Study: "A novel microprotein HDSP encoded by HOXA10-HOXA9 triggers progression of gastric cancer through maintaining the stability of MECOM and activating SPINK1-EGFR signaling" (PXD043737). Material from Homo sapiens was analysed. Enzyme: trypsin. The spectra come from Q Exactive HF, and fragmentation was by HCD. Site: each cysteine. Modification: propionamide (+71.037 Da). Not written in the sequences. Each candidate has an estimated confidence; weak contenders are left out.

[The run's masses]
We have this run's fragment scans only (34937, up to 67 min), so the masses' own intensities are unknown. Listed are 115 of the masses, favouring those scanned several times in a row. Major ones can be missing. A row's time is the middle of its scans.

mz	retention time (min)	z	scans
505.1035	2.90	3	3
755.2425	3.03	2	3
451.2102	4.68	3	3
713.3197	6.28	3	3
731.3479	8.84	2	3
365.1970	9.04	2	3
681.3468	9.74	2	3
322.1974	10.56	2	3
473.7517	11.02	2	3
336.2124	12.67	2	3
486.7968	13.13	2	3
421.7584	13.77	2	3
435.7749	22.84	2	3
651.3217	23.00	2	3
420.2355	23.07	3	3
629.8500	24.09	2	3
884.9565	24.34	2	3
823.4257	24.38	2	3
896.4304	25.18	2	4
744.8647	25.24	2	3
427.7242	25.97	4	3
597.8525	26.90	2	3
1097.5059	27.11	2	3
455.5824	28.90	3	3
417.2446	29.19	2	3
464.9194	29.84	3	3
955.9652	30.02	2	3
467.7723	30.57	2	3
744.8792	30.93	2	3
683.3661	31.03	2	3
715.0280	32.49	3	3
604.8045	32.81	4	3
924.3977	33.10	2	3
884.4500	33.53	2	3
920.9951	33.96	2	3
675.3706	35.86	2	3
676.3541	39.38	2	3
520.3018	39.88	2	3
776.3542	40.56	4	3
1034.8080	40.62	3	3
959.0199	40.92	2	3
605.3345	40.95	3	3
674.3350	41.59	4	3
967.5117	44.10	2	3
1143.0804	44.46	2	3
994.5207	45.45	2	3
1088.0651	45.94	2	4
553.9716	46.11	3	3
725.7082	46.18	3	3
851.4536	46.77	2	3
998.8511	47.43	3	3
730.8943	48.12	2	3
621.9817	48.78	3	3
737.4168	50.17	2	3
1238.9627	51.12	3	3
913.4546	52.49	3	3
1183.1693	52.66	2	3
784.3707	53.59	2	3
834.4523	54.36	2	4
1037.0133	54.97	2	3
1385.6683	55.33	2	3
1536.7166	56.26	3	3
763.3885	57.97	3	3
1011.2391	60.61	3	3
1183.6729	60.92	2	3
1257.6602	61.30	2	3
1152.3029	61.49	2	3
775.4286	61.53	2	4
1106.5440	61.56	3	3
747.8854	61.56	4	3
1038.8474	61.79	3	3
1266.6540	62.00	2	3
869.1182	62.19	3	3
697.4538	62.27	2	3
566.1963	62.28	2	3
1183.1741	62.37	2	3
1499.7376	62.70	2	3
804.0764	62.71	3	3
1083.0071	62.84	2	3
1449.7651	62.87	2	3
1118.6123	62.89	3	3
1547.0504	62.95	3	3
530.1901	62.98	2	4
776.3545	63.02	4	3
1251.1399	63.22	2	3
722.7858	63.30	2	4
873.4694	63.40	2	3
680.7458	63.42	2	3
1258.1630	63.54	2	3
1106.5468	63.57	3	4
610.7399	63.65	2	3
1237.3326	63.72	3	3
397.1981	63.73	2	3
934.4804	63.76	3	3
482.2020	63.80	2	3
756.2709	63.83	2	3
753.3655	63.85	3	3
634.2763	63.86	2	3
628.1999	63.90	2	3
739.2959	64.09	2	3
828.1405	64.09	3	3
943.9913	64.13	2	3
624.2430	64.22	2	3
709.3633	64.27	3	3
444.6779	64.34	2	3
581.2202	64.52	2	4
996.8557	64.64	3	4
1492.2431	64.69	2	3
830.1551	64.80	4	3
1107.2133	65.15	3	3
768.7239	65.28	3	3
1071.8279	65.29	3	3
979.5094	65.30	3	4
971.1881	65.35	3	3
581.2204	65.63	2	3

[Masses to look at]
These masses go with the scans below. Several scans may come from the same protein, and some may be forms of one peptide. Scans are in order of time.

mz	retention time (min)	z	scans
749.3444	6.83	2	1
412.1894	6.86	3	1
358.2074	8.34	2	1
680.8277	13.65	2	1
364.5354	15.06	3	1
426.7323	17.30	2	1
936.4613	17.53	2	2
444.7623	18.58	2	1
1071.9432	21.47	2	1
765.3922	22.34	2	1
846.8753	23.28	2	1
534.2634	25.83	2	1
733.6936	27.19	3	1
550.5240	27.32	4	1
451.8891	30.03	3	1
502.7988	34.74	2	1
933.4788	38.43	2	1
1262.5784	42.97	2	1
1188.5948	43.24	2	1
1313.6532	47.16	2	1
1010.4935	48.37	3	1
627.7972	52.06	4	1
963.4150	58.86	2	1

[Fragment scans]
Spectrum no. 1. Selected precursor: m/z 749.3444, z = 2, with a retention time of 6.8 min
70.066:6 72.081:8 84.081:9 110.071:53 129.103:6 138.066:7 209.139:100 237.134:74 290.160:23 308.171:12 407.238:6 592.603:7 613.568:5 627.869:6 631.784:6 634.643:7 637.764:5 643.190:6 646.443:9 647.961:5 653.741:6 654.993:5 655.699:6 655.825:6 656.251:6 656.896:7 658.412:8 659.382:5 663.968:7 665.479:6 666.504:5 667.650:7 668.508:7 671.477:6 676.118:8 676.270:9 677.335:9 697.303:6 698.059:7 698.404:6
Call: HVAVTNM(ox)NEHSSR, 0.90
Assignments:
70.066 6 ?
72.081 8 Imm-V
84.081 9 ?
110.071 53 Imm-H
129.103 6 ?
138.066 7 ?
209.139 100 a2
237.134 74 b2
290.160 23 b3-H2O
308.171 12 b3
407.238 6 b4
592.603 7 ?
613.568 5 ?
627.869 6 ?
631.784 6 ?
634.643 7 ?
637.764 5 ?
643.190 6 ?
646.443 9 ?
647.961 5 ?
653.741 6 ?
654.993 5 ?
655.699 6 ?
655.825 6 ?
656.251 6 ?
656.896 7 ?
658.412 8 ?
659.382 5 ?
663.968 7 ?
665.479 6 ?
666.504 5 ?
667.650 7 ?
668.508 7 ?
671.477 6 ?
676.118 8 ?
676.270 9 ?
677.335 9 ?
697.303 6 ?
698.059 7 ?
698.404 6 ?

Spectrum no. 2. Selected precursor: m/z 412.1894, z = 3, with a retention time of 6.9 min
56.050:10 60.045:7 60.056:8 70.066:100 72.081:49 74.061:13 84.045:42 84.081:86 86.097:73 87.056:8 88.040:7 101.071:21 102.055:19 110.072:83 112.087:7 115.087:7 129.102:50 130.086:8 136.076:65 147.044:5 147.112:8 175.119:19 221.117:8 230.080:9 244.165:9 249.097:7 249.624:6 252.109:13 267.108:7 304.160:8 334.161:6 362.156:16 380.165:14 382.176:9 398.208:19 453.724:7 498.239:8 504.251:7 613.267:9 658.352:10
Call: YM(ox)EHEERPK, 0.99
Assignments:
56.050 10 ?
60.045 7 ?
60.056 8 ?
70.066 100 Imm-P
72.081 49 ?
74.061 13 y1^2
84.045 42 Imm-E-H2O
84.081 86 Imm-K-NH3
86.097 73 ?
87.056 8 ?
88.040 7 ?
101.071 21 ?
102.055 19 Imm-E
110.072 83 Imm-H
112.087 7 Imm-R-NH3
115.087 7 ?
129.102 50 y1-H2O
130.086 8 y1-NH3
136.076 65 Imm-Y
147.044 5 ?
147.112 8 y1
175.119 19 ?
221.117 8 ?
230.080 9 ?
244.165 9 y2
249.097 7 ?
249.624 6 ?
252.109 13 ?
267.108 7 ?
304.160 8 ?
334.161 6 ?
362.156 16 ?
380.165 14 ?
382.176 9 ?
398.208 19 y6^2
453.724 7 y7-H2O^2
498.239 8 ?
504.251 7 ?
613.267 9 ?
658.352 10 y5

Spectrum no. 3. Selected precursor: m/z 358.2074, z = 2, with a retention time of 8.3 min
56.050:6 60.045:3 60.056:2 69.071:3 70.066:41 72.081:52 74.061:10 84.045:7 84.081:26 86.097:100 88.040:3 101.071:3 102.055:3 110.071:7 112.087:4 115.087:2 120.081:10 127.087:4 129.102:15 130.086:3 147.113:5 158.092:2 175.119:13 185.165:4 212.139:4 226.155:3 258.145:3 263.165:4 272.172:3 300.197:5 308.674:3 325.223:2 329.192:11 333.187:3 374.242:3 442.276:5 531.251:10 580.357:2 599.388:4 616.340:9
Call: LVSSPGR, 0.25
Assignments:
56.050 6 ?
60.045 3 Imm-S
60.056 2 ?
69.071 3 ?
70.066 41 Imm-P
72.081 52 Imm-V
74.061 10 ?
84.045 7 ?
84.081 26 ?
86.097 100 Imm-L/I
88.040 3 ?
101.071 3 ?
102.055 3 ?
110.071 7 ?
112.087 4 Imm-R-NH3
115.087 2 ?
120.081 10 ?
127.087 4 ?
129.102 15 ?
130.086 3 ?
147.113 5 ?
158.092 2 y1-NH3
175.119 13 y1
185.165 4 a2
212.139 4 ?
226.155 3 ?
258.145 3 ?
263.165 4 ?
272.172 3 ?
300.197 5 b3
308.674 3 ?
325.223 2 ?
329.192 11 y3
333.187 3 ?
374.242 3 ?
442.276 5 ?
531.251 10 ?
580.357 2 ?
599.388 4 ?
616.340 9 ?

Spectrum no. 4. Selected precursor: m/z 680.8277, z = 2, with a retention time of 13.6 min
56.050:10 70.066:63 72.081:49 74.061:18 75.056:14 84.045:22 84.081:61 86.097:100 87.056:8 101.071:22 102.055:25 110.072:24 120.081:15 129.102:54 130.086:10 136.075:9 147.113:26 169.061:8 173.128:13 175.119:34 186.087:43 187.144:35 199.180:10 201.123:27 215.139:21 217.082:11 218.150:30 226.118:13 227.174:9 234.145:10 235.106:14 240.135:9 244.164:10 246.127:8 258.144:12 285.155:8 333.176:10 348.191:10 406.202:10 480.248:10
Call: GQVCVM(ox)IHSGSR, 0.60 or KGDEVDGVDEVAK, 0.10
Assignments, assuming the first:
56.050 10 ?
70.066 63 ?
72.081 49 Imm-V
74.061 18 ?
75.056 14 ?
84.045 22 Imm-Q-NH3
84.081 61 ?
86.097 100 Imm-L/I
87.056 8 ?
101.071 22 Imm-Q
102.055 25 ?
110.072 24 Imm-H
120.081 15 ?
129.102 54 ?
130.086 10 ?
136.075 9 ?
147.113 26 ?
169.061 8 b2-NH3
173.128 13 ?
175.119 34 y1
186.087 43 b2
187.144 35 ?
199.180 10 ?
201.123 27 ?
215.139 21 ?
217.082 11 ?
218.150 30 ?
226.118 13 ?
227.174 9 ?
234.145 10 ?
235.106 14 ?
240.135 9 ?
244.164 10 ?
246.127 8 ?
258.144 12 ?
285.155 8 b3
333.176 10 ?
348.191 10 ?
406.202 10 y4
480.248 10 ?

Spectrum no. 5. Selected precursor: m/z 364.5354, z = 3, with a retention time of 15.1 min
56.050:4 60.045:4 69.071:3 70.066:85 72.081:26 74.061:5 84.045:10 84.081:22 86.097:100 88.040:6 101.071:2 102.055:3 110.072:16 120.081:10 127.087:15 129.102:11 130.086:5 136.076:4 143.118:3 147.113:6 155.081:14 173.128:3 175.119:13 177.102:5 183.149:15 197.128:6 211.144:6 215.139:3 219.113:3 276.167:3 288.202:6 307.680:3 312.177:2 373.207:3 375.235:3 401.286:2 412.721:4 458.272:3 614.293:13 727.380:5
Call: GPLPLSSQHR, 0.99
Assignments:
56.050 4 ?
60.045 4 Imm-S
69.071 3 ?
70.066 85 Imm-P
72.081 26 ?
74.061 5 ?
84.045 10 Imm-Q-NH3
84.081 22 ?
86.097 100 Imm-L/I
88.040 6 ?
101.071 2 Imm-Q
102.055 3 ?
110.072 16 Imm-H
120.081 10 ?
127.087 15 a2
129.102 11 ?
130.086 5 ?
136.076 4 ?
143.118 3 ?
147.113 6 ?
155.081 14 b2
173.128 3 ?
175.119 13 y1
177.102 5 ?
183.149 15 internal-PL-CO
197.128 6 ?
211.144 6 internal-PL
215.139 3 ?
219.113 3 ?
276.167 3 ?
288.202 6 ?
307.680 3 ?
312.177 2 y2
373.207 3 ?
375.235 3 ?
401.286 2 ?
412.721 4 y7^2
458.272 3 ?
614.293 13 ?
727.380 5 y6

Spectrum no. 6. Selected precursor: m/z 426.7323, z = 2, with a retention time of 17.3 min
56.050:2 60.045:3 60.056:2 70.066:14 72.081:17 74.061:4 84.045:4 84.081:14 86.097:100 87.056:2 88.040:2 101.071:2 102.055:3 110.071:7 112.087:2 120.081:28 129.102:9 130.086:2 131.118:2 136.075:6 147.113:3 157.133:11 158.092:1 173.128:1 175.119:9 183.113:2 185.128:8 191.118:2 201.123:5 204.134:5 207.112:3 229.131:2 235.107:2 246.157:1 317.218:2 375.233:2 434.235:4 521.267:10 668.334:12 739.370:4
Call: LAFSSTAR, 0.99
Assignments:
56.050 2 ?
60.045 3 Imm-S
60.056 2 ?
70.066 14 ?
72.081 17 ?
74.061 4 Imm-T
84.045 4 ?
84.081 14 ?
86.097 100 Imm-L/I
87.056 2 ?
88.040 2 ?
101.071 2 ?
102.055 3 ?
110.071 7 ?
112.087 2 Imm-R-NH3
120.081 28 Imm-F
129.102 9 ?
130.086 2 ?
131.118 2 ?
136.075 6 ?
147.113 3 ?
157.133 11 a2
158.092 1 y1-NH3
173.128 1 ?
175.119 9 y1
183.113 2 ?
185.128 8 b2
191.118 2 ?
201.123 5 ?
204.134 5 ?
207.112 3 internal-FS-CO
229.131 2 y2-NH3
235.107 2 internal-FS
246.157 1 y2
317.218 2 ?
375.233 2 ?
434.235 4 y4
521.267 10 y5
668.334 12 y6
739.370 4 y7

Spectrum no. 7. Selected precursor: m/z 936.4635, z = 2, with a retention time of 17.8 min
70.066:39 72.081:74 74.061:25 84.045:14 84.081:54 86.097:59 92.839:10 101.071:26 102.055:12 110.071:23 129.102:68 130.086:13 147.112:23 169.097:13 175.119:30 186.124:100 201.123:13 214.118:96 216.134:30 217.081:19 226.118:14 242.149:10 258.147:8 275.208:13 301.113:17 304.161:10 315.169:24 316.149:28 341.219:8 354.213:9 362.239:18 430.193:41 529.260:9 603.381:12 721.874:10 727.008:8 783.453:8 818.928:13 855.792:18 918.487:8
Call: NVTDVVNTCHDAGISKK, 0.99
Assignments:
70.066 39 ?
72.081 74 Imm-V
74.061 25 Imm-T
84.045 14 ?
84.081 54 Imm-K-NH3
86.097 59 Imm-L/I
92.839 10 ?
101.071 26 ?
102.055 12 ?
110.071 23 Imm-H
129.102 68 y1-H2O
130.086 13 y1-NH3
147.112 23 y1
169.097 13 ?
175.119 30 ?
186.124 100 a2
201.123 13 internal-VT
214.118 96 b2
216.134 30 internal-SK
217.081 19 internal-TD
226.118 14 ?
242.149 10 internal-AGI
258.147 8 internal-GIS
275.208 13 y2
301.113 17 ?
304.161 10 ?
315.169 24 b3
316.149 28 internal-VTD
341.219 8 ?
354.213 9 ?
362.239 18 y3
430.193 41 b4
529.260 9 b5
603.381 12 y6
721.874 10 y13^2
727.008 8 ?
783.453 8 ?
818.928 13 ?
855.792 18 ?
918.487 8 ?

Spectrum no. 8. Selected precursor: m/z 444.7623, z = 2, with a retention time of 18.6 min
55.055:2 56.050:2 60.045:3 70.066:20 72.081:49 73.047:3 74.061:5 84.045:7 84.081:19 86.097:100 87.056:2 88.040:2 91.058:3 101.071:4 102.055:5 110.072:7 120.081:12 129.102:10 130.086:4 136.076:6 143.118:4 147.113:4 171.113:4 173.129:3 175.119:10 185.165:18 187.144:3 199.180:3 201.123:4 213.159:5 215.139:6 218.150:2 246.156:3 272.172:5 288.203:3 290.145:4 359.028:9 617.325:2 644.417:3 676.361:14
Call: LVSAETLR, 0.50
Assignments:
55.055 2 ?
56.050 2 ?
60.045 3 Imm-S
70.066 20 ?
72.081 49 Imm-V
73.047 3 ?
74.061 5 Imm-T
84.045 7 Imm-E-H2O
84.081 19 ?
86.097 100 Imm-L/I
87.056 2 ?
88.040 2 ?
91.058 3 ?
101.071 4 ?
102.055 5 Imm-E
110.072 7 ?
120.081 12 ?
129.102 10 ?
130.086 4 ?
136.076 6 ?
143.118 4 ?
147.113 4 ?
171.113 4 ?
173.129 3 ?
175.119 10 y1
185.165 18 a2
187.144 3 internal-TL-CO
199.180 3 ?
201.123 4 ?
213.159 5 b2
215.139 6 internal-TL
218.150 2 ?
246.156 3 ?
272.172 5 ?
288.203 3 y2
290.145 4 ?
359.028 9 ?
617.325 2 ?
644.417 3 ?
676.361 14 y6

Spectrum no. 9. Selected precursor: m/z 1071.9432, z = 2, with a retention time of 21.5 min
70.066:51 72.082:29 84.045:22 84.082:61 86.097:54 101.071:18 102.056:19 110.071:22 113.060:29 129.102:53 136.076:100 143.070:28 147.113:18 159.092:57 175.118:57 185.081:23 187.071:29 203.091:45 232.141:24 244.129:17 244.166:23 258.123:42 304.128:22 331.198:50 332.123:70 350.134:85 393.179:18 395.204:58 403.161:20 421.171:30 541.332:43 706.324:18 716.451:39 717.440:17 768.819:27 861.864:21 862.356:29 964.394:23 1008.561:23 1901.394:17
Call: EGYAWAEDKEHCEEYGR, 0.99
Assignments:
70.066 51 ?
72.082 29 ?
84.045 22 Imm-E-H2O
84.082 61 Imm-K-NH3
86.097 54 ?
101.071 18 ?
102.056 19 a1
110.071 22 Imm-H
113.060 29 ?
129.102 53 ?
136.076 100 Imm-Y
143.070 28 ?
147.113 18 ?
159.092 57 Imm-W
175.118 57 y1
185.081 23 ?
187.071 29 b2
203.091 45 ?
232.141 24 y2
244.129 17 internal-DK
244.166 23 ?
258.123 42 internal-AW
304.128 22 ?
331.198 50 ?
332.123 70 b3-H2O
350.134 85 b3
393.179 18 a4
395.204 58 y3
403.161 20 b4-H2O
421.171 30 b4
541.332 43 ?
706.324 18 ?
716.451 39 ?
717.440 17 ?
768.819 27 y12^2
861.864 21 y13^2
862.356 29 ?
964.394 23 y7
1008.561 23 ?
1901.394 17 ?

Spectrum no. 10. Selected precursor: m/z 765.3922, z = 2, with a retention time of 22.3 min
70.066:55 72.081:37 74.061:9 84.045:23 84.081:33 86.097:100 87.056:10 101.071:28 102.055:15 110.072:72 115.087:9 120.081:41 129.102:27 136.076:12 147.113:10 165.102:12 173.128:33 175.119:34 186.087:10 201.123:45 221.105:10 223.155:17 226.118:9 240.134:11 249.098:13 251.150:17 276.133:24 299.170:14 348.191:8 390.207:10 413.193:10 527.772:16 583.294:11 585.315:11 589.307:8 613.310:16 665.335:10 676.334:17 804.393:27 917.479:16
Call: SIFQHIQSAQSQR, 0.99
Assignments:
70.066 55 ?
72.081 37 ?
74.061 9 ?
84.045 23 Imm-Q-NH3
84.081 33 ?
86.097 100 Imm-L/I
87.056 10 ?
101.071 28 Imm-Q
102.055 15 ?
110.072 72 Imm-H
115.087 9 ?
120.081 41 Imm-F
129.102 27 ?
136.076 12 ?
147.113 10 ?
165.102 12 ?
173.128 33 a2
175.119 34 y1
186.087 10 ?
201.123 45 b2
221.105 10 ?
223.155 17 internal-HI-CO
226.118 9 ?
240.134 11 ?
249.098 13 ?
251.150 17 internal-HI
276.133 24 internal-FQ
299.170 14 ?
348.191 8 b3
390.207 10 y3
413.193 10 internal-FQH
527.772 16 y9^2
583.294 11 y10-NH3^2
585.315 11 a5
589.307 8 y5
613.310 16 b5
665.335 10 y11^2
676.334 17 y6
804.393 27 y7
917.479 16 y8

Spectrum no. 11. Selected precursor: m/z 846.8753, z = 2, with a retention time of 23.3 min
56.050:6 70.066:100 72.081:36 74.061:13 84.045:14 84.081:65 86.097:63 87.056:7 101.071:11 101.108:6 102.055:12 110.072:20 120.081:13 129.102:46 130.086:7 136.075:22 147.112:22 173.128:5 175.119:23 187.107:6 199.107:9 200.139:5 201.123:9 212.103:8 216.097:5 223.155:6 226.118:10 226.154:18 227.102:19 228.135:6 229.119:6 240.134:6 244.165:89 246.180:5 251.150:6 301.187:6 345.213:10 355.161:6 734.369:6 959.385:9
Call: NREEEWDPEYTPK, 0.70
Assignments:
56.050 6 ?
70.066 100 Imm-P
72.081 36 ?
74.061 13 Imm-T
84.045 14 Imm-E-H2O
84.081 65 Imm-K-NH3
86.097 63 ?
87.056 7 a1
101.071 11 ?
101.108 6 Imm-K
102.055 12 Imm-E
110.072 20 ?
120.081 13 ?
129.102 46 y1-H2O
130.086 7 y1-NH3
136.075 22 Imm-Y
147.112 22 y1
173.128 5 ?
175.119 23 ?
187.107 6 ?
199.107 9 ?
200.139 5 ?
201.123 9 ?
212.103 8 ?
216.097 5 ?
223.155 6 ?
226.118 10 ?
226.154 18 y2-H2O
227.102 19 ?
228.135 6 ?
229.119 6 ?
240.134 6 ?
244.165 89 y2
246.180 5 ?
251.150 6 ?
301.187 6 ?
345.213 10 y3
355.161 6 ?
734.369 6 y6
959.385 9 b7

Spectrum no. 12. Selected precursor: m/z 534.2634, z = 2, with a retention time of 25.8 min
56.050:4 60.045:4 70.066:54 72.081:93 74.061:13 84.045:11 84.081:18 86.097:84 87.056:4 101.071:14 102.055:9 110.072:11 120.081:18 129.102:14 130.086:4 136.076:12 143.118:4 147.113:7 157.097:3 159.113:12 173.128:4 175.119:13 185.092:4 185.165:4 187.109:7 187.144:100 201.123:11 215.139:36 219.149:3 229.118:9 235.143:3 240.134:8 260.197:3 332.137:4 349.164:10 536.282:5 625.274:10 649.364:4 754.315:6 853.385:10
Call: TIVEFECR, 0.99
Assignments:
56.050 4 ?
60.045 4 ?
70.066 54 ?
72.081 93 Imm-V
74.061 13 a1
84.045 11 Imm-E-H2O
84.081 18 ?
86.097 84 Imm-L/I
87.056 4 ?
101.071 14 ?
102.055 9 Imm-E
110.072 11 ?
120.081 18 Imm-F
129.102 14 ?
130.086 4 ?
136.076 12 ?
143.118 4 ?
147.113 7 ?
157.097 3 ?
159.113 12 ?
173.128 4 ?
175.119 13 y1
185.092 4 ?
185.165 4 ?
187.109 7 ?
187.144 100 a2
201.123 11 internal-VE-CO
215.139 36 b2
219.149 3 ?
229.118 9 internal-VE
235.143 3 ?
240.134 8 ?
260.197 3 ?
332.137 4 y2-NH3
349.164 10 y2
536.282 5 ?
625.274 10 y4
649.364 4 ?
754.315 6 y5
853.385 10 y6

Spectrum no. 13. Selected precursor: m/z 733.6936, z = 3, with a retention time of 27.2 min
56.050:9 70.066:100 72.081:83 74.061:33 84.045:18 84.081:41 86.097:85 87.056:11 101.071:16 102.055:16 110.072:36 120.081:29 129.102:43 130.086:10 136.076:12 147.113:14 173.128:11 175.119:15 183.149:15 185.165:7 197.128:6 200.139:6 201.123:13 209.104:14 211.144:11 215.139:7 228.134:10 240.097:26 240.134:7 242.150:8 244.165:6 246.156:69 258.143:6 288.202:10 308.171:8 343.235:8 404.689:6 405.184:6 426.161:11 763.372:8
Call: VAHSFNCTPIEGM(ox)LSHQLK, 0.60
Assignments:
56.050 9 ?
70.066 100 Imm-P
72.081 83 Imm-V
74.061 33 y1^2
84.045 18 Imm-E-H2O
84.081 41 Imm-K-NH3
86.097 85 Imm-L/I
87.056 11 Imm-N
101.071 16 Imm-Q
102.055 16 Imm-E
110.072 36 Imm-H
120.081 29 Imm-F
129.102 43 y1-H2O
130.086 10 y1-NH3
136.076 12 ?
147.113 14 y1
173.128 11 internal-LS-CO
175.119 15 ?
183.149 15 internal-PI-CO
185.165 7 ?
197.128 6 ?
200.139 6 ?
201.123 13 internal-LS
209.104 14 internal-AH
211.144 11 internal-PI
215.139 7 ?
228.134 10 ?
240.097 26 ?
240.134 7 ?
242.150 8 internal-QL
244.165 6 ?
246.156 69 ?
258.143 6 ?
288.202 10 ?
308.171 8 b3
343.235 8 ?
404.689 6 ?
405.184 6 ?
426.161 11 ?
763.372 8 y13-H2O^2

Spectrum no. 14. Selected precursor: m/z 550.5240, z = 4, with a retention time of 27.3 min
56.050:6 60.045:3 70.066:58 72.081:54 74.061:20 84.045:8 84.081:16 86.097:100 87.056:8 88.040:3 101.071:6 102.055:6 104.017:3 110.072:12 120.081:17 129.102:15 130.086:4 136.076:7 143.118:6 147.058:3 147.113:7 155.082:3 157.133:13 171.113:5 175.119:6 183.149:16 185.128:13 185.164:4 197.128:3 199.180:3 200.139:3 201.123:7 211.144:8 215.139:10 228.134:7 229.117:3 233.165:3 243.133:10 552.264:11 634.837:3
Call: VAHSFNCTPIEGM(ox)LSHQLK, 0.60
Assignments:
56.050 6 ?
60.045 3 Imm-S
70.066 58 Imm-P
72.081 54 Imm-V
74.061 20 y1^2
84.045 8 Imm-E-H2O
84.081 16 Imm-K-NH3
86.097 100 Imm-L/I
87.056 8 Imm-N
88.040 3 ?
101.071 6 Imm-Q
102.055 6 Imm-E
104.017 3 ?
110.072 12 Imm-H
120.081 17 Imm-F
129.102 15 y1-H2O
130.086 4 y1-NH3
136.076 7 ?
143.118 6 a2
147.058 3 ?
147.113 7 y1
155.082 3 ?
157.133 13 ?
171.113 5 b2
175.119 6 ?
183.149 16 internal-PI-CO
185.128 13 ?
185.164 4 ?
197.128 3 ?
199.180 3 ?
200.139 3 ?
201.123 7 internal-LS
211.144 8 internal-PI
215.139 10 internal-IE-CO
228.134 7 ?
229.117 3 ?
233.165 3 ?
243.133 10 internal-IE
552.264 11 ?
634.837 3 y11^2

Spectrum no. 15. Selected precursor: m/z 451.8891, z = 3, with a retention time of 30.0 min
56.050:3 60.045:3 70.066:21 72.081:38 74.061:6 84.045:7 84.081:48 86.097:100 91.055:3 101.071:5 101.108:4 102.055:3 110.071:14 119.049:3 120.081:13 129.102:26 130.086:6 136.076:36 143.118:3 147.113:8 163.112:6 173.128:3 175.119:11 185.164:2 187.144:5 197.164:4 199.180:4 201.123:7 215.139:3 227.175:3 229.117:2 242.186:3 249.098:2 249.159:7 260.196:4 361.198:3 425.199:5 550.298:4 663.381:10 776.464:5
Call: YLDLHDCYLK, 0.90
Assignments:
56.050 3 ?
60.045 3 ?
70.066 21 ?
72.081 38 ?
74.061 6 y1^2
84.045 7 ?
84.081 48 Imm-K-NH3
86.097 100 Imm-L/I
91.055 3 ?
101.071 5 ?
101.108 4 Imm-K
102.055 3 ?
110.071 14 Imm-H
119.049 3 ?
120.081 13 ?
129.102 26 y1-H2O
130.086 6 y1-NH3
136.076 36 Imm-Y
143.118 3 ?
147.113 8 y1
163.112 6 ?
173.128 3 ?
175.119 11 ?
185.164 2 ?
187.144 5 ?
197.164 4 ?
199.180 4 ?
201.123 7 internal-LD-CO
215.139 3 ?
227.175 3 ?
229.117 2 internal-LD
242.186 3 y2-H2O
249.098 2 ?
249.159 7 a2
260.196 4 y2
361.198 3 ?
425.199 5 y6^2
550.298 4 ?
663.381 10 ?
776.464 5 ?

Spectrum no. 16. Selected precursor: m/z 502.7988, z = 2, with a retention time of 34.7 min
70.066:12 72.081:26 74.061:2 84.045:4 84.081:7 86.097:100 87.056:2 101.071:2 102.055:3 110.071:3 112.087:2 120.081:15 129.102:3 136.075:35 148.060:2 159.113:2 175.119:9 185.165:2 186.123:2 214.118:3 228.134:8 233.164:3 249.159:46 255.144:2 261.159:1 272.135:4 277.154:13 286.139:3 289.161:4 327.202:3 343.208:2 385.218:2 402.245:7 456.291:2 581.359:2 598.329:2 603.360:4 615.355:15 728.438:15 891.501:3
Call: LYLNVLNR, 0.99
Assignments:
70.066 12 ?
72.081 26 Imm-V
74.061 2 ?
84.045 4 ?
84.081 7 ?
86.097 100 Imm-L/I
87.056 2 Imm-N
101.071 2 ?
102.055 3 ?
110.071 3 ?
112.087 2 Imm-R-NH3
120.081 15 ?
129.102 3 ?
136.075 35 Imm-Y
148.060 2 ?
159.113 2 ?
175.119 9 y1
185.165 2 ?
186.123 2 internal-NV-CO
214.118 3 internal-NV
228.134 8 internal-LN
233.164 3 ?
249.159 46 a2
255.144 2 ?
261.159 1 ?
272.135 4 y2-NH3
277.154 13 b2
286.139 3 ?
289.161 4 y2
327.202 3 internal-LNV
343.208 2 ?
385.218 2 y3-NH3
402.245 7 y3
456.291 2 ?
581.359 2 ?
598.329 2 y5-NH3
603.360 4 ?
615.355 15 y5
728.438 15 y6
891.501 3 y7

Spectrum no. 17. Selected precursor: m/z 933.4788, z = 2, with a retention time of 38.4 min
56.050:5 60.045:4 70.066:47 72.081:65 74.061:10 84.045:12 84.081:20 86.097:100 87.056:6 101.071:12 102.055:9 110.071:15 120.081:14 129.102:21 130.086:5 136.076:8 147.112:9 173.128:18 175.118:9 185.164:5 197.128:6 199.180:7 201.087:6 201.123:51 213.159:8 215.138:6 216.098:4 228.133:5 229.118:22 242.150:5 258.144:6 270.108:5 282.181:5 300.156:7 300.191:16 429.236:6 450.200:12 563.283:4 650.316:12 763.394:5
Call: SLVEASSSGVSVLSLCEK, 0.90
Assignments:
56.050 5 ?
60.045 4 a1
70.066 47 ?
72.081 65 Imm-V
74.061 10 ?
84.045 12 Imm-E-H2O
84.081 20 Imm-K-NH3
86.097 100 Imm-L/I
87.056 6 ?
101.071 12 ?
102.055 9 Imm-E
110.071 15 ?
120.081 14 ?
129.102 21 y1-H2O
130.086 5 y1-NH3
136.076 8 ?
147.112 9 y1
173.128 18 a2
175.118 9 ?
185.164 5 internal-LV-CO
197.128 6 ?
199.180 7 ?
201.087 6 internal-EA
201.123 51 b2
213.159 8 internal-LV
215.138 6 ?
216.098 4 ?
228.133 5 ?
229.118 22 internal-VE
242.150 5 ?
258.144 6 y2-H2O
270.108 5 ?
282.181 5 b3-H2O
300.156 7 internal-VEA
300.191 16 b3
429.236 6 b4
450.200 12 y3
563.283 4 y4
650.316 12 y5
763.394 5 y6

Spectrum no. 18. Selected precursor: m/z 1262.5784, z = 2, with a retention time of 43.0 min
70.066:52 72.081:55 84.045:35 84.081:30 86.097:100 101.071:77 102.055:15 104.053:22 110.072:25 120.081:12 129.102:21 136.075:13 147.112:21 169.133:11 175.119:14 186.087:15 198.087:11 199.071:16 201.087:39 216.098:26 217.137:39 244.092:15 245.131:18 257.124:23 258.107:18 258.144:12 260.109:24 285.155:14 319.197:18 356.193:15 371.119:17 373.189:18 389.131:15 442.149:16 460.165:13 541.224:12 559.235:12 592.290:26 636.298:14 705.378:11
Call: AEGSDVANAVLDGADCIM(ox)LSGETAK, 0.90
Assignments:
70.066 52 ?
72.081 55 Imm-V
84.045 35 Imm-E-H2O
84.081 30 Imm-K-NH3
86.097 100 Imm-L/I
101.071 77 ?
102.055 15 Imm-E
104.053 22 Imm-M
110.072 25 ?
120.081 12 ?
129.102 21 y1-H2O
136.075 13 ?
147.112 21 y1
169.133 11 ?
175.119 14 ?
186.087 15 ?
198.087 11 ?
199.071 16 ?
201.087 39 b2
216.098 26 ?
217.137 39 ?
244.092 15 internal-DGA
245.131 18 ?
257.124 23 internal-ANA
258.107 18 b3
258.144 12 internal-LSG
260.109 24 ?
285.155 14 internal-VAN
319.197 18 y3
356.193 15 internal-VANA
371.119 17 ?
373.189 18 ?
389.131 15 internal-EGSD
442.149 16 ?
460.165 13 b5
541.224 12 b6-H2O
559.235 12 b6
592.290 26 y6
636.298 14 ?
705.378 11 y7

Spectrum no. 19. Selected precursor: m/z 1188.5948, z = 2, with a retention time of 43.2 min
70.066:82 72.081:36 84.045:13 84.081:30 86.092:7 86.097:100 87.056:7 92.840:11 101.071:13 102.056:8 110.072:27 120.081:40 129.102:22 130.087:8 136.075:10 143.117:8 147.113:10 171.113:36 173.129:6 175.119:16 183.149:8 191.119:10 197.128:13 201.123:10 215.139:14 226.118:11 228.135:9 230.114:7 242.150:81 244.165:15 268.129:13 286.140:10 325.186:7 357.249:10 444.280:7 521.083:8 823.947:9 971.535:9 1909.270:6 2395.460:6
Call: GIAFPTSISVNNCVCHFSPLK, 0.90
Assignments:
70.066 82 Imm-P
72.081 36 Imm-V
84.045 13 ?
84.081 30 Imm-K-NH3
86.092 7 ?
86.097 100 Imm-L/I
87.056 7 Imm-N
92.840 11 ?
101.071 13 ?
102.056 8 ?
110.072 27 Imm-H
120.081 40 Imm-F
129.102 22 y1-H2O
130.087 8 y1-NH3
136.075 10 ?
143.117 8 a2
147.113 10 y1
171.113 36 b2
173.129 6 internal-SI-CO
175.119 16 ?
183.149 8 ?
191.119 10 ?
197.128 13 ?
201.123 10 internal-SI
215.139 14 ?
226.118 11 ?
228.135 9 ?
230.114 7 ?
242.150 81 b3
244.165 15 ?
268.129 13 internal-PTS-H2O
286.140 10 internal-PTS
325.186 7 ?
357.249 10 y3
444.280 7 y4
521.083 8 ?
823.947 9 ?
971.535 9 ?
1909.270 6 ?
2395.460 6 ?

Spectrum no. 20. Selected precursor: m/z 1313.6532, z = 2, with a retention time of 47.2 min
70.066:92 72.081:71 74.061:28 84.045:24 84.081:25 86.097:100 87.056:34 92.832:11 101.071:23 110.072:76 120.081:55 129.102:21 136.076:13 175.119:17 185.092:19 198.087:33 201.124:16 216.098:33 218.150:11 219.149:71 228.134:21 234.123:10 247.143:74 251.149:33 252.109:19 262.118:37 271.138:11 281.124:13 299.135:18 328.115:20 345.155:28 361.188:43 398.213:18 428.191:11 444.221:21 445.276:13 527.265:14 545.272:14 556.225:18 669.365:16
Call: VFNTTPDDLDLHVIYDVSHNIAK, 0.60
Assignments:
70.066 92 Imm-P
72.081 71 Imm-V
74.061 28 Imm-T
84.045 24 ?
84.081 25 Imm-K-NH3
86.097 100 Imm-L/I
87.056 34 Imm-N
92.832 11 ?
101.071 23 ?
110.072 76 Imm-H
120.081 55 Imm-F
129.102 21 y1-H2O
136.076 13 Imm-Y
175.119 17 ?
185.092 19 ?
198.087 33 internal-NT-H2O
201.124 16 y2-NH3
216.098 33 internal-NT
218.150 11 y2
219.149 71 a2
228.134 21 internal-NI
234.123 10 internal-FN-CO
247.143 74 b2
251.149 33 internal-LH
252.109 19 internal-HN
262.118 37 internal-FN
271.138 11 ?
281.124 13 ?
299.135 18 ?
328.115 20 internal-PDD
345.155 28 ?
361.188 43 b3
398.213 18 ?
428.191 11 ?
444.221 21 b4-H2O
445.276 13 y4
527.265 14 ?
545.272 14 b5-H2O
556.225 18 internal-PDDLD
669.365 16 y6

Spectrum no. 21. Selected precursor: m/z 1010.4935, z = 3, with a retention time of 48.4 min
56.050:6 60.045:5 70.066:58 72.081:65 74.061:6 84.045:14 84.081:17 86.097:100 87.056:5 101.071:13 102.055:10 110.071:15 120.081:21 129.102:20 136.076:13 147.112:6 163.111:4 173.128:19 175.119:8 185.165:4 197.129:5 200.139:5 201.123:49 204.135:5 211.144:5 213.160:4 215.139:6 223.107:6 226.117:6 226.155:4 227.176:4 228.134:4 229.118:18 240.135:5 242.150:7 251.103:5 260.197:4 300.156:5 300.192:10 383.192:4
Call: unassigned

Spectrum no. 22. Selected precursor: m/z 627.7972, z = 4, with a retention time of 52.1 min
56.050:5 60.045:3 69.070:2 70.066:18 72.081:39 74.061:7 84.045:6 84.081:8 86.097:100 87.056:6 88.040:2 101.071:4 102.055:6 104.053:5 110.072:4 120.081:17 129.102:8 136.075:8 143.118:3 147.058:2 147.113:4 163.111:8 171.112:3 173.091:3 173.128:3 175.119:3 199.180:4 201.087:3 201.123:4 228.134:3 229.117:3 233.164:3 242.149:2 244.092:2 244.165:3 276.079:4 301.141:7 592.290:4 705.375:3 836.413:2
Compared with scan 18, this peptide measures about 15.98 Da lighter. The peaks in common include scan 18's b2, y1, y6 and y7.
Call: AEGSDVANAVLDGADCIMLSGETAK, 0.60
Assignments:
56.050 5 ?
60.045 3 Imm-S
69.070 2 ?
70.066 18 ?
72.081 39 Imm-V
74.061 7 y1^2
84.045 6 Imm-E-H2O
84.081 8 Imm-K-NH3
86.097 100 Imm-L/I
87.056 6 Imm-N
88.040 2 Imm-D
101.071 4 ?
102.055 6 Imm-E
104.053 5 Imm-M
110.072 4 ?
120.081 17 ?
129.102 8 y1-H2O
136.075 8 ?
143.118 3 internal-VA-CO
147.058 2 ?
147.113 4 y1
163.111 8 ?
171.112 3 internal-VA
173.091 3 a2
173.128 3 ?
175.119 3 ?
199.180 4 ?
201.087 3 b2
201.123 4 y2-NH3
228.134 3 ?
229.117 3 internal-LD
233.164 3 ?
242.149 2 ?
244.092 2 internal-DGA
244.165 3 ?
276.079 4 ?
301.141 7 ?
592.290 4 y6
705.375 3 y7
836.413 2 y8

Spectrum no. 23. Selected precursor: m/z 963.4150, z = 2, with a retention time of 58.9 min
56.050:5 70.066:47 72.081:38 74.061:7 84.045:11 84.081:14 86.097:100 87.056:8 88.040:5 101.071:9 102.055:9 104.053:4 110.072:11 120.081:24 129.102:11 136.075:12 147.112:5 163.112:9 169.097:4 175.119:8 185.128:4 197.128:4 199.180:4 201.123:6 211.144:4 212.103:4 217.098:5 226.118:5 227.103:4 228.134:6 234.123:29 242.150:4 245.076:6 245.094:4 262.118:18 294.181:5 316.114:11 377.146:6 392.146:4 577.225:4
Call: NFDEALVDYFCDEFK, 0.90
Assignments:
56.050 5 ?
70.066 47 ?
72.081 38 Imm-V
74.061 7 ?
84.045 11 Imm-E-H2O
84.081 14 Imm-K-NH3
86.097 100 Imm-L/I
87.056 8 a1
88.040 5 Imm-D
101.071 9 ?
102.055 9 Imm-E
104.053 4 ?
110.072 11 ?
120.081 24 Imm-F
129.102 11 y1-H2O
136.075 12 Imm-Y
147.112 5 y1
163.112 9 ?
169.097 4 ?
175.119 8 ?
185.128 4 internal-AL
197.128 4 ?
199.180 4 ?
201.123 6 ?
211.144 4 ?
212.103 4 ?
217.098 5 ?
226.118 5 ?
227.103 4 ?
228.134 6 ?
234.123 29 a2
242.150 4 ?
245.076 6 internal-DE
245.094 4 b2-NH3
262.118 18 b2
294.181 5 y2
316.114 11 internal-DEA
377.146 6 b3
392.146 4 internal-FDE
577.225 4 b5

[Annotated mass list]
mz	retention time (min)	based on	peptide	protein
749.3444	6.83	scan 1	HVAVTNM(ox)NEHSSR	KIF5B (or a close relative)
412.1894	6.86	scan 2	YM(ox)EHEERPK	HSPA4L
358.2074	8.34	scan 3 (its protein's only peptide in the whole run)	LVSSPGR (only a guess)	C19orf44, if the peptide is right (rests on one peptide)
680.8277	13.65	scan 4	GQVCVM(ox)IHSGSR (uncertain)	RTCB, if the peptide is right
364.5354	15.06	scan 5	GPLPLSSQHR	MATR3
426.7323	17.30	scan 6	LAFSSTAR	PMPCA
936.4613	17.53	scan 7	NVTDVVNTCHDAGISKK	RTCB
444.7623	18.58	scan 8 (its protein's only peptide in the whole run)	LVSAETLR (uncertain)	POLG2, if the peptide is right (rests on one peptide)
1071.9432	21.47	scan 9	EGYAWAEDKEHCEEYGR	RTCB
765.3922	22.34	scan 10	SIFQHIQSAQSQR	THRAP3
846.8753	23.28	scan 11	NREEEWDPEYTPK (uncertain)	THRAP3, if the peptide is right
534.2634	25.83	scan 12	TIVEFECR	CZIB
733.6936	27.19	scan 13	VAHSFNCTPIEGM(ox)LSHQLK (uncertain)	PA2G4, if the peptide is right
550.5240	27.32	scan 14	VAHSFNCTPIEGM(ox)LSHQLK (uncertain)	PA2G4, if the peptide is right
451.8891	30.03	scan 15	YLDLHDCYLK	SF3A3
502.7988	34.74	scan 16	LYLNVLNR	PMPCA
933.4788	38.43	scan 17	SLVEASSSGVSVLSLCEK	PA2G4
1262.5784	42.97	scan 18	AEGSDVANAVLDGADCIM(ox)LSGETAK	PKM
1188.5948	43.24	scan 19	GIAFPTSISVNNCVCHFSPLK	PA2G4
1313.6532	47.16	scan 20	VFNTTPDDLDLHVIYDVSHNIAK (uncertain)	RTCB, if the peptide is right
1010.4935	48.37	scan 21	unlabelled	-
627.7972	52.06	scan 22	AEGSDVANAVLDGADCIMLSGETAK (uncertain)	PKM, if the peptide is right
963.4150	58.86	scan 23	NFDEALVDYFCDEFK	HSPA4L

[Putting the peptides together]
- Scans 2 and 23: 2 peptides of Heat shock 70 kDa protein 4L (HSPA4L, O95757). These scans cover residues 235-249 and 692-700 of its 839 residues.
- Scans 6 and 16: 2 peptides of Mitochondrial-processing peptidase subunit alpha (PMPCA, Q10713). These scans cover residues 115-122 and 363-370 of its 525 residues.
- Scans 7 and 9: 2 peptides of RNA-splicing ligase RtcB homolog (RTCB, Q9Y3I0). These scans cover residues 182-198 and 477-493 of its 505 residues. Scans 4 and 20 may belong here too.
- Scans 17 and 19: 2 peptides of Proliferation-associated protein 2G4 (PA2G4, Q9UQ80). These scans cover residues 34-51 and 73-93 of its 394 residues. Scans 13 and 14 may belong here too.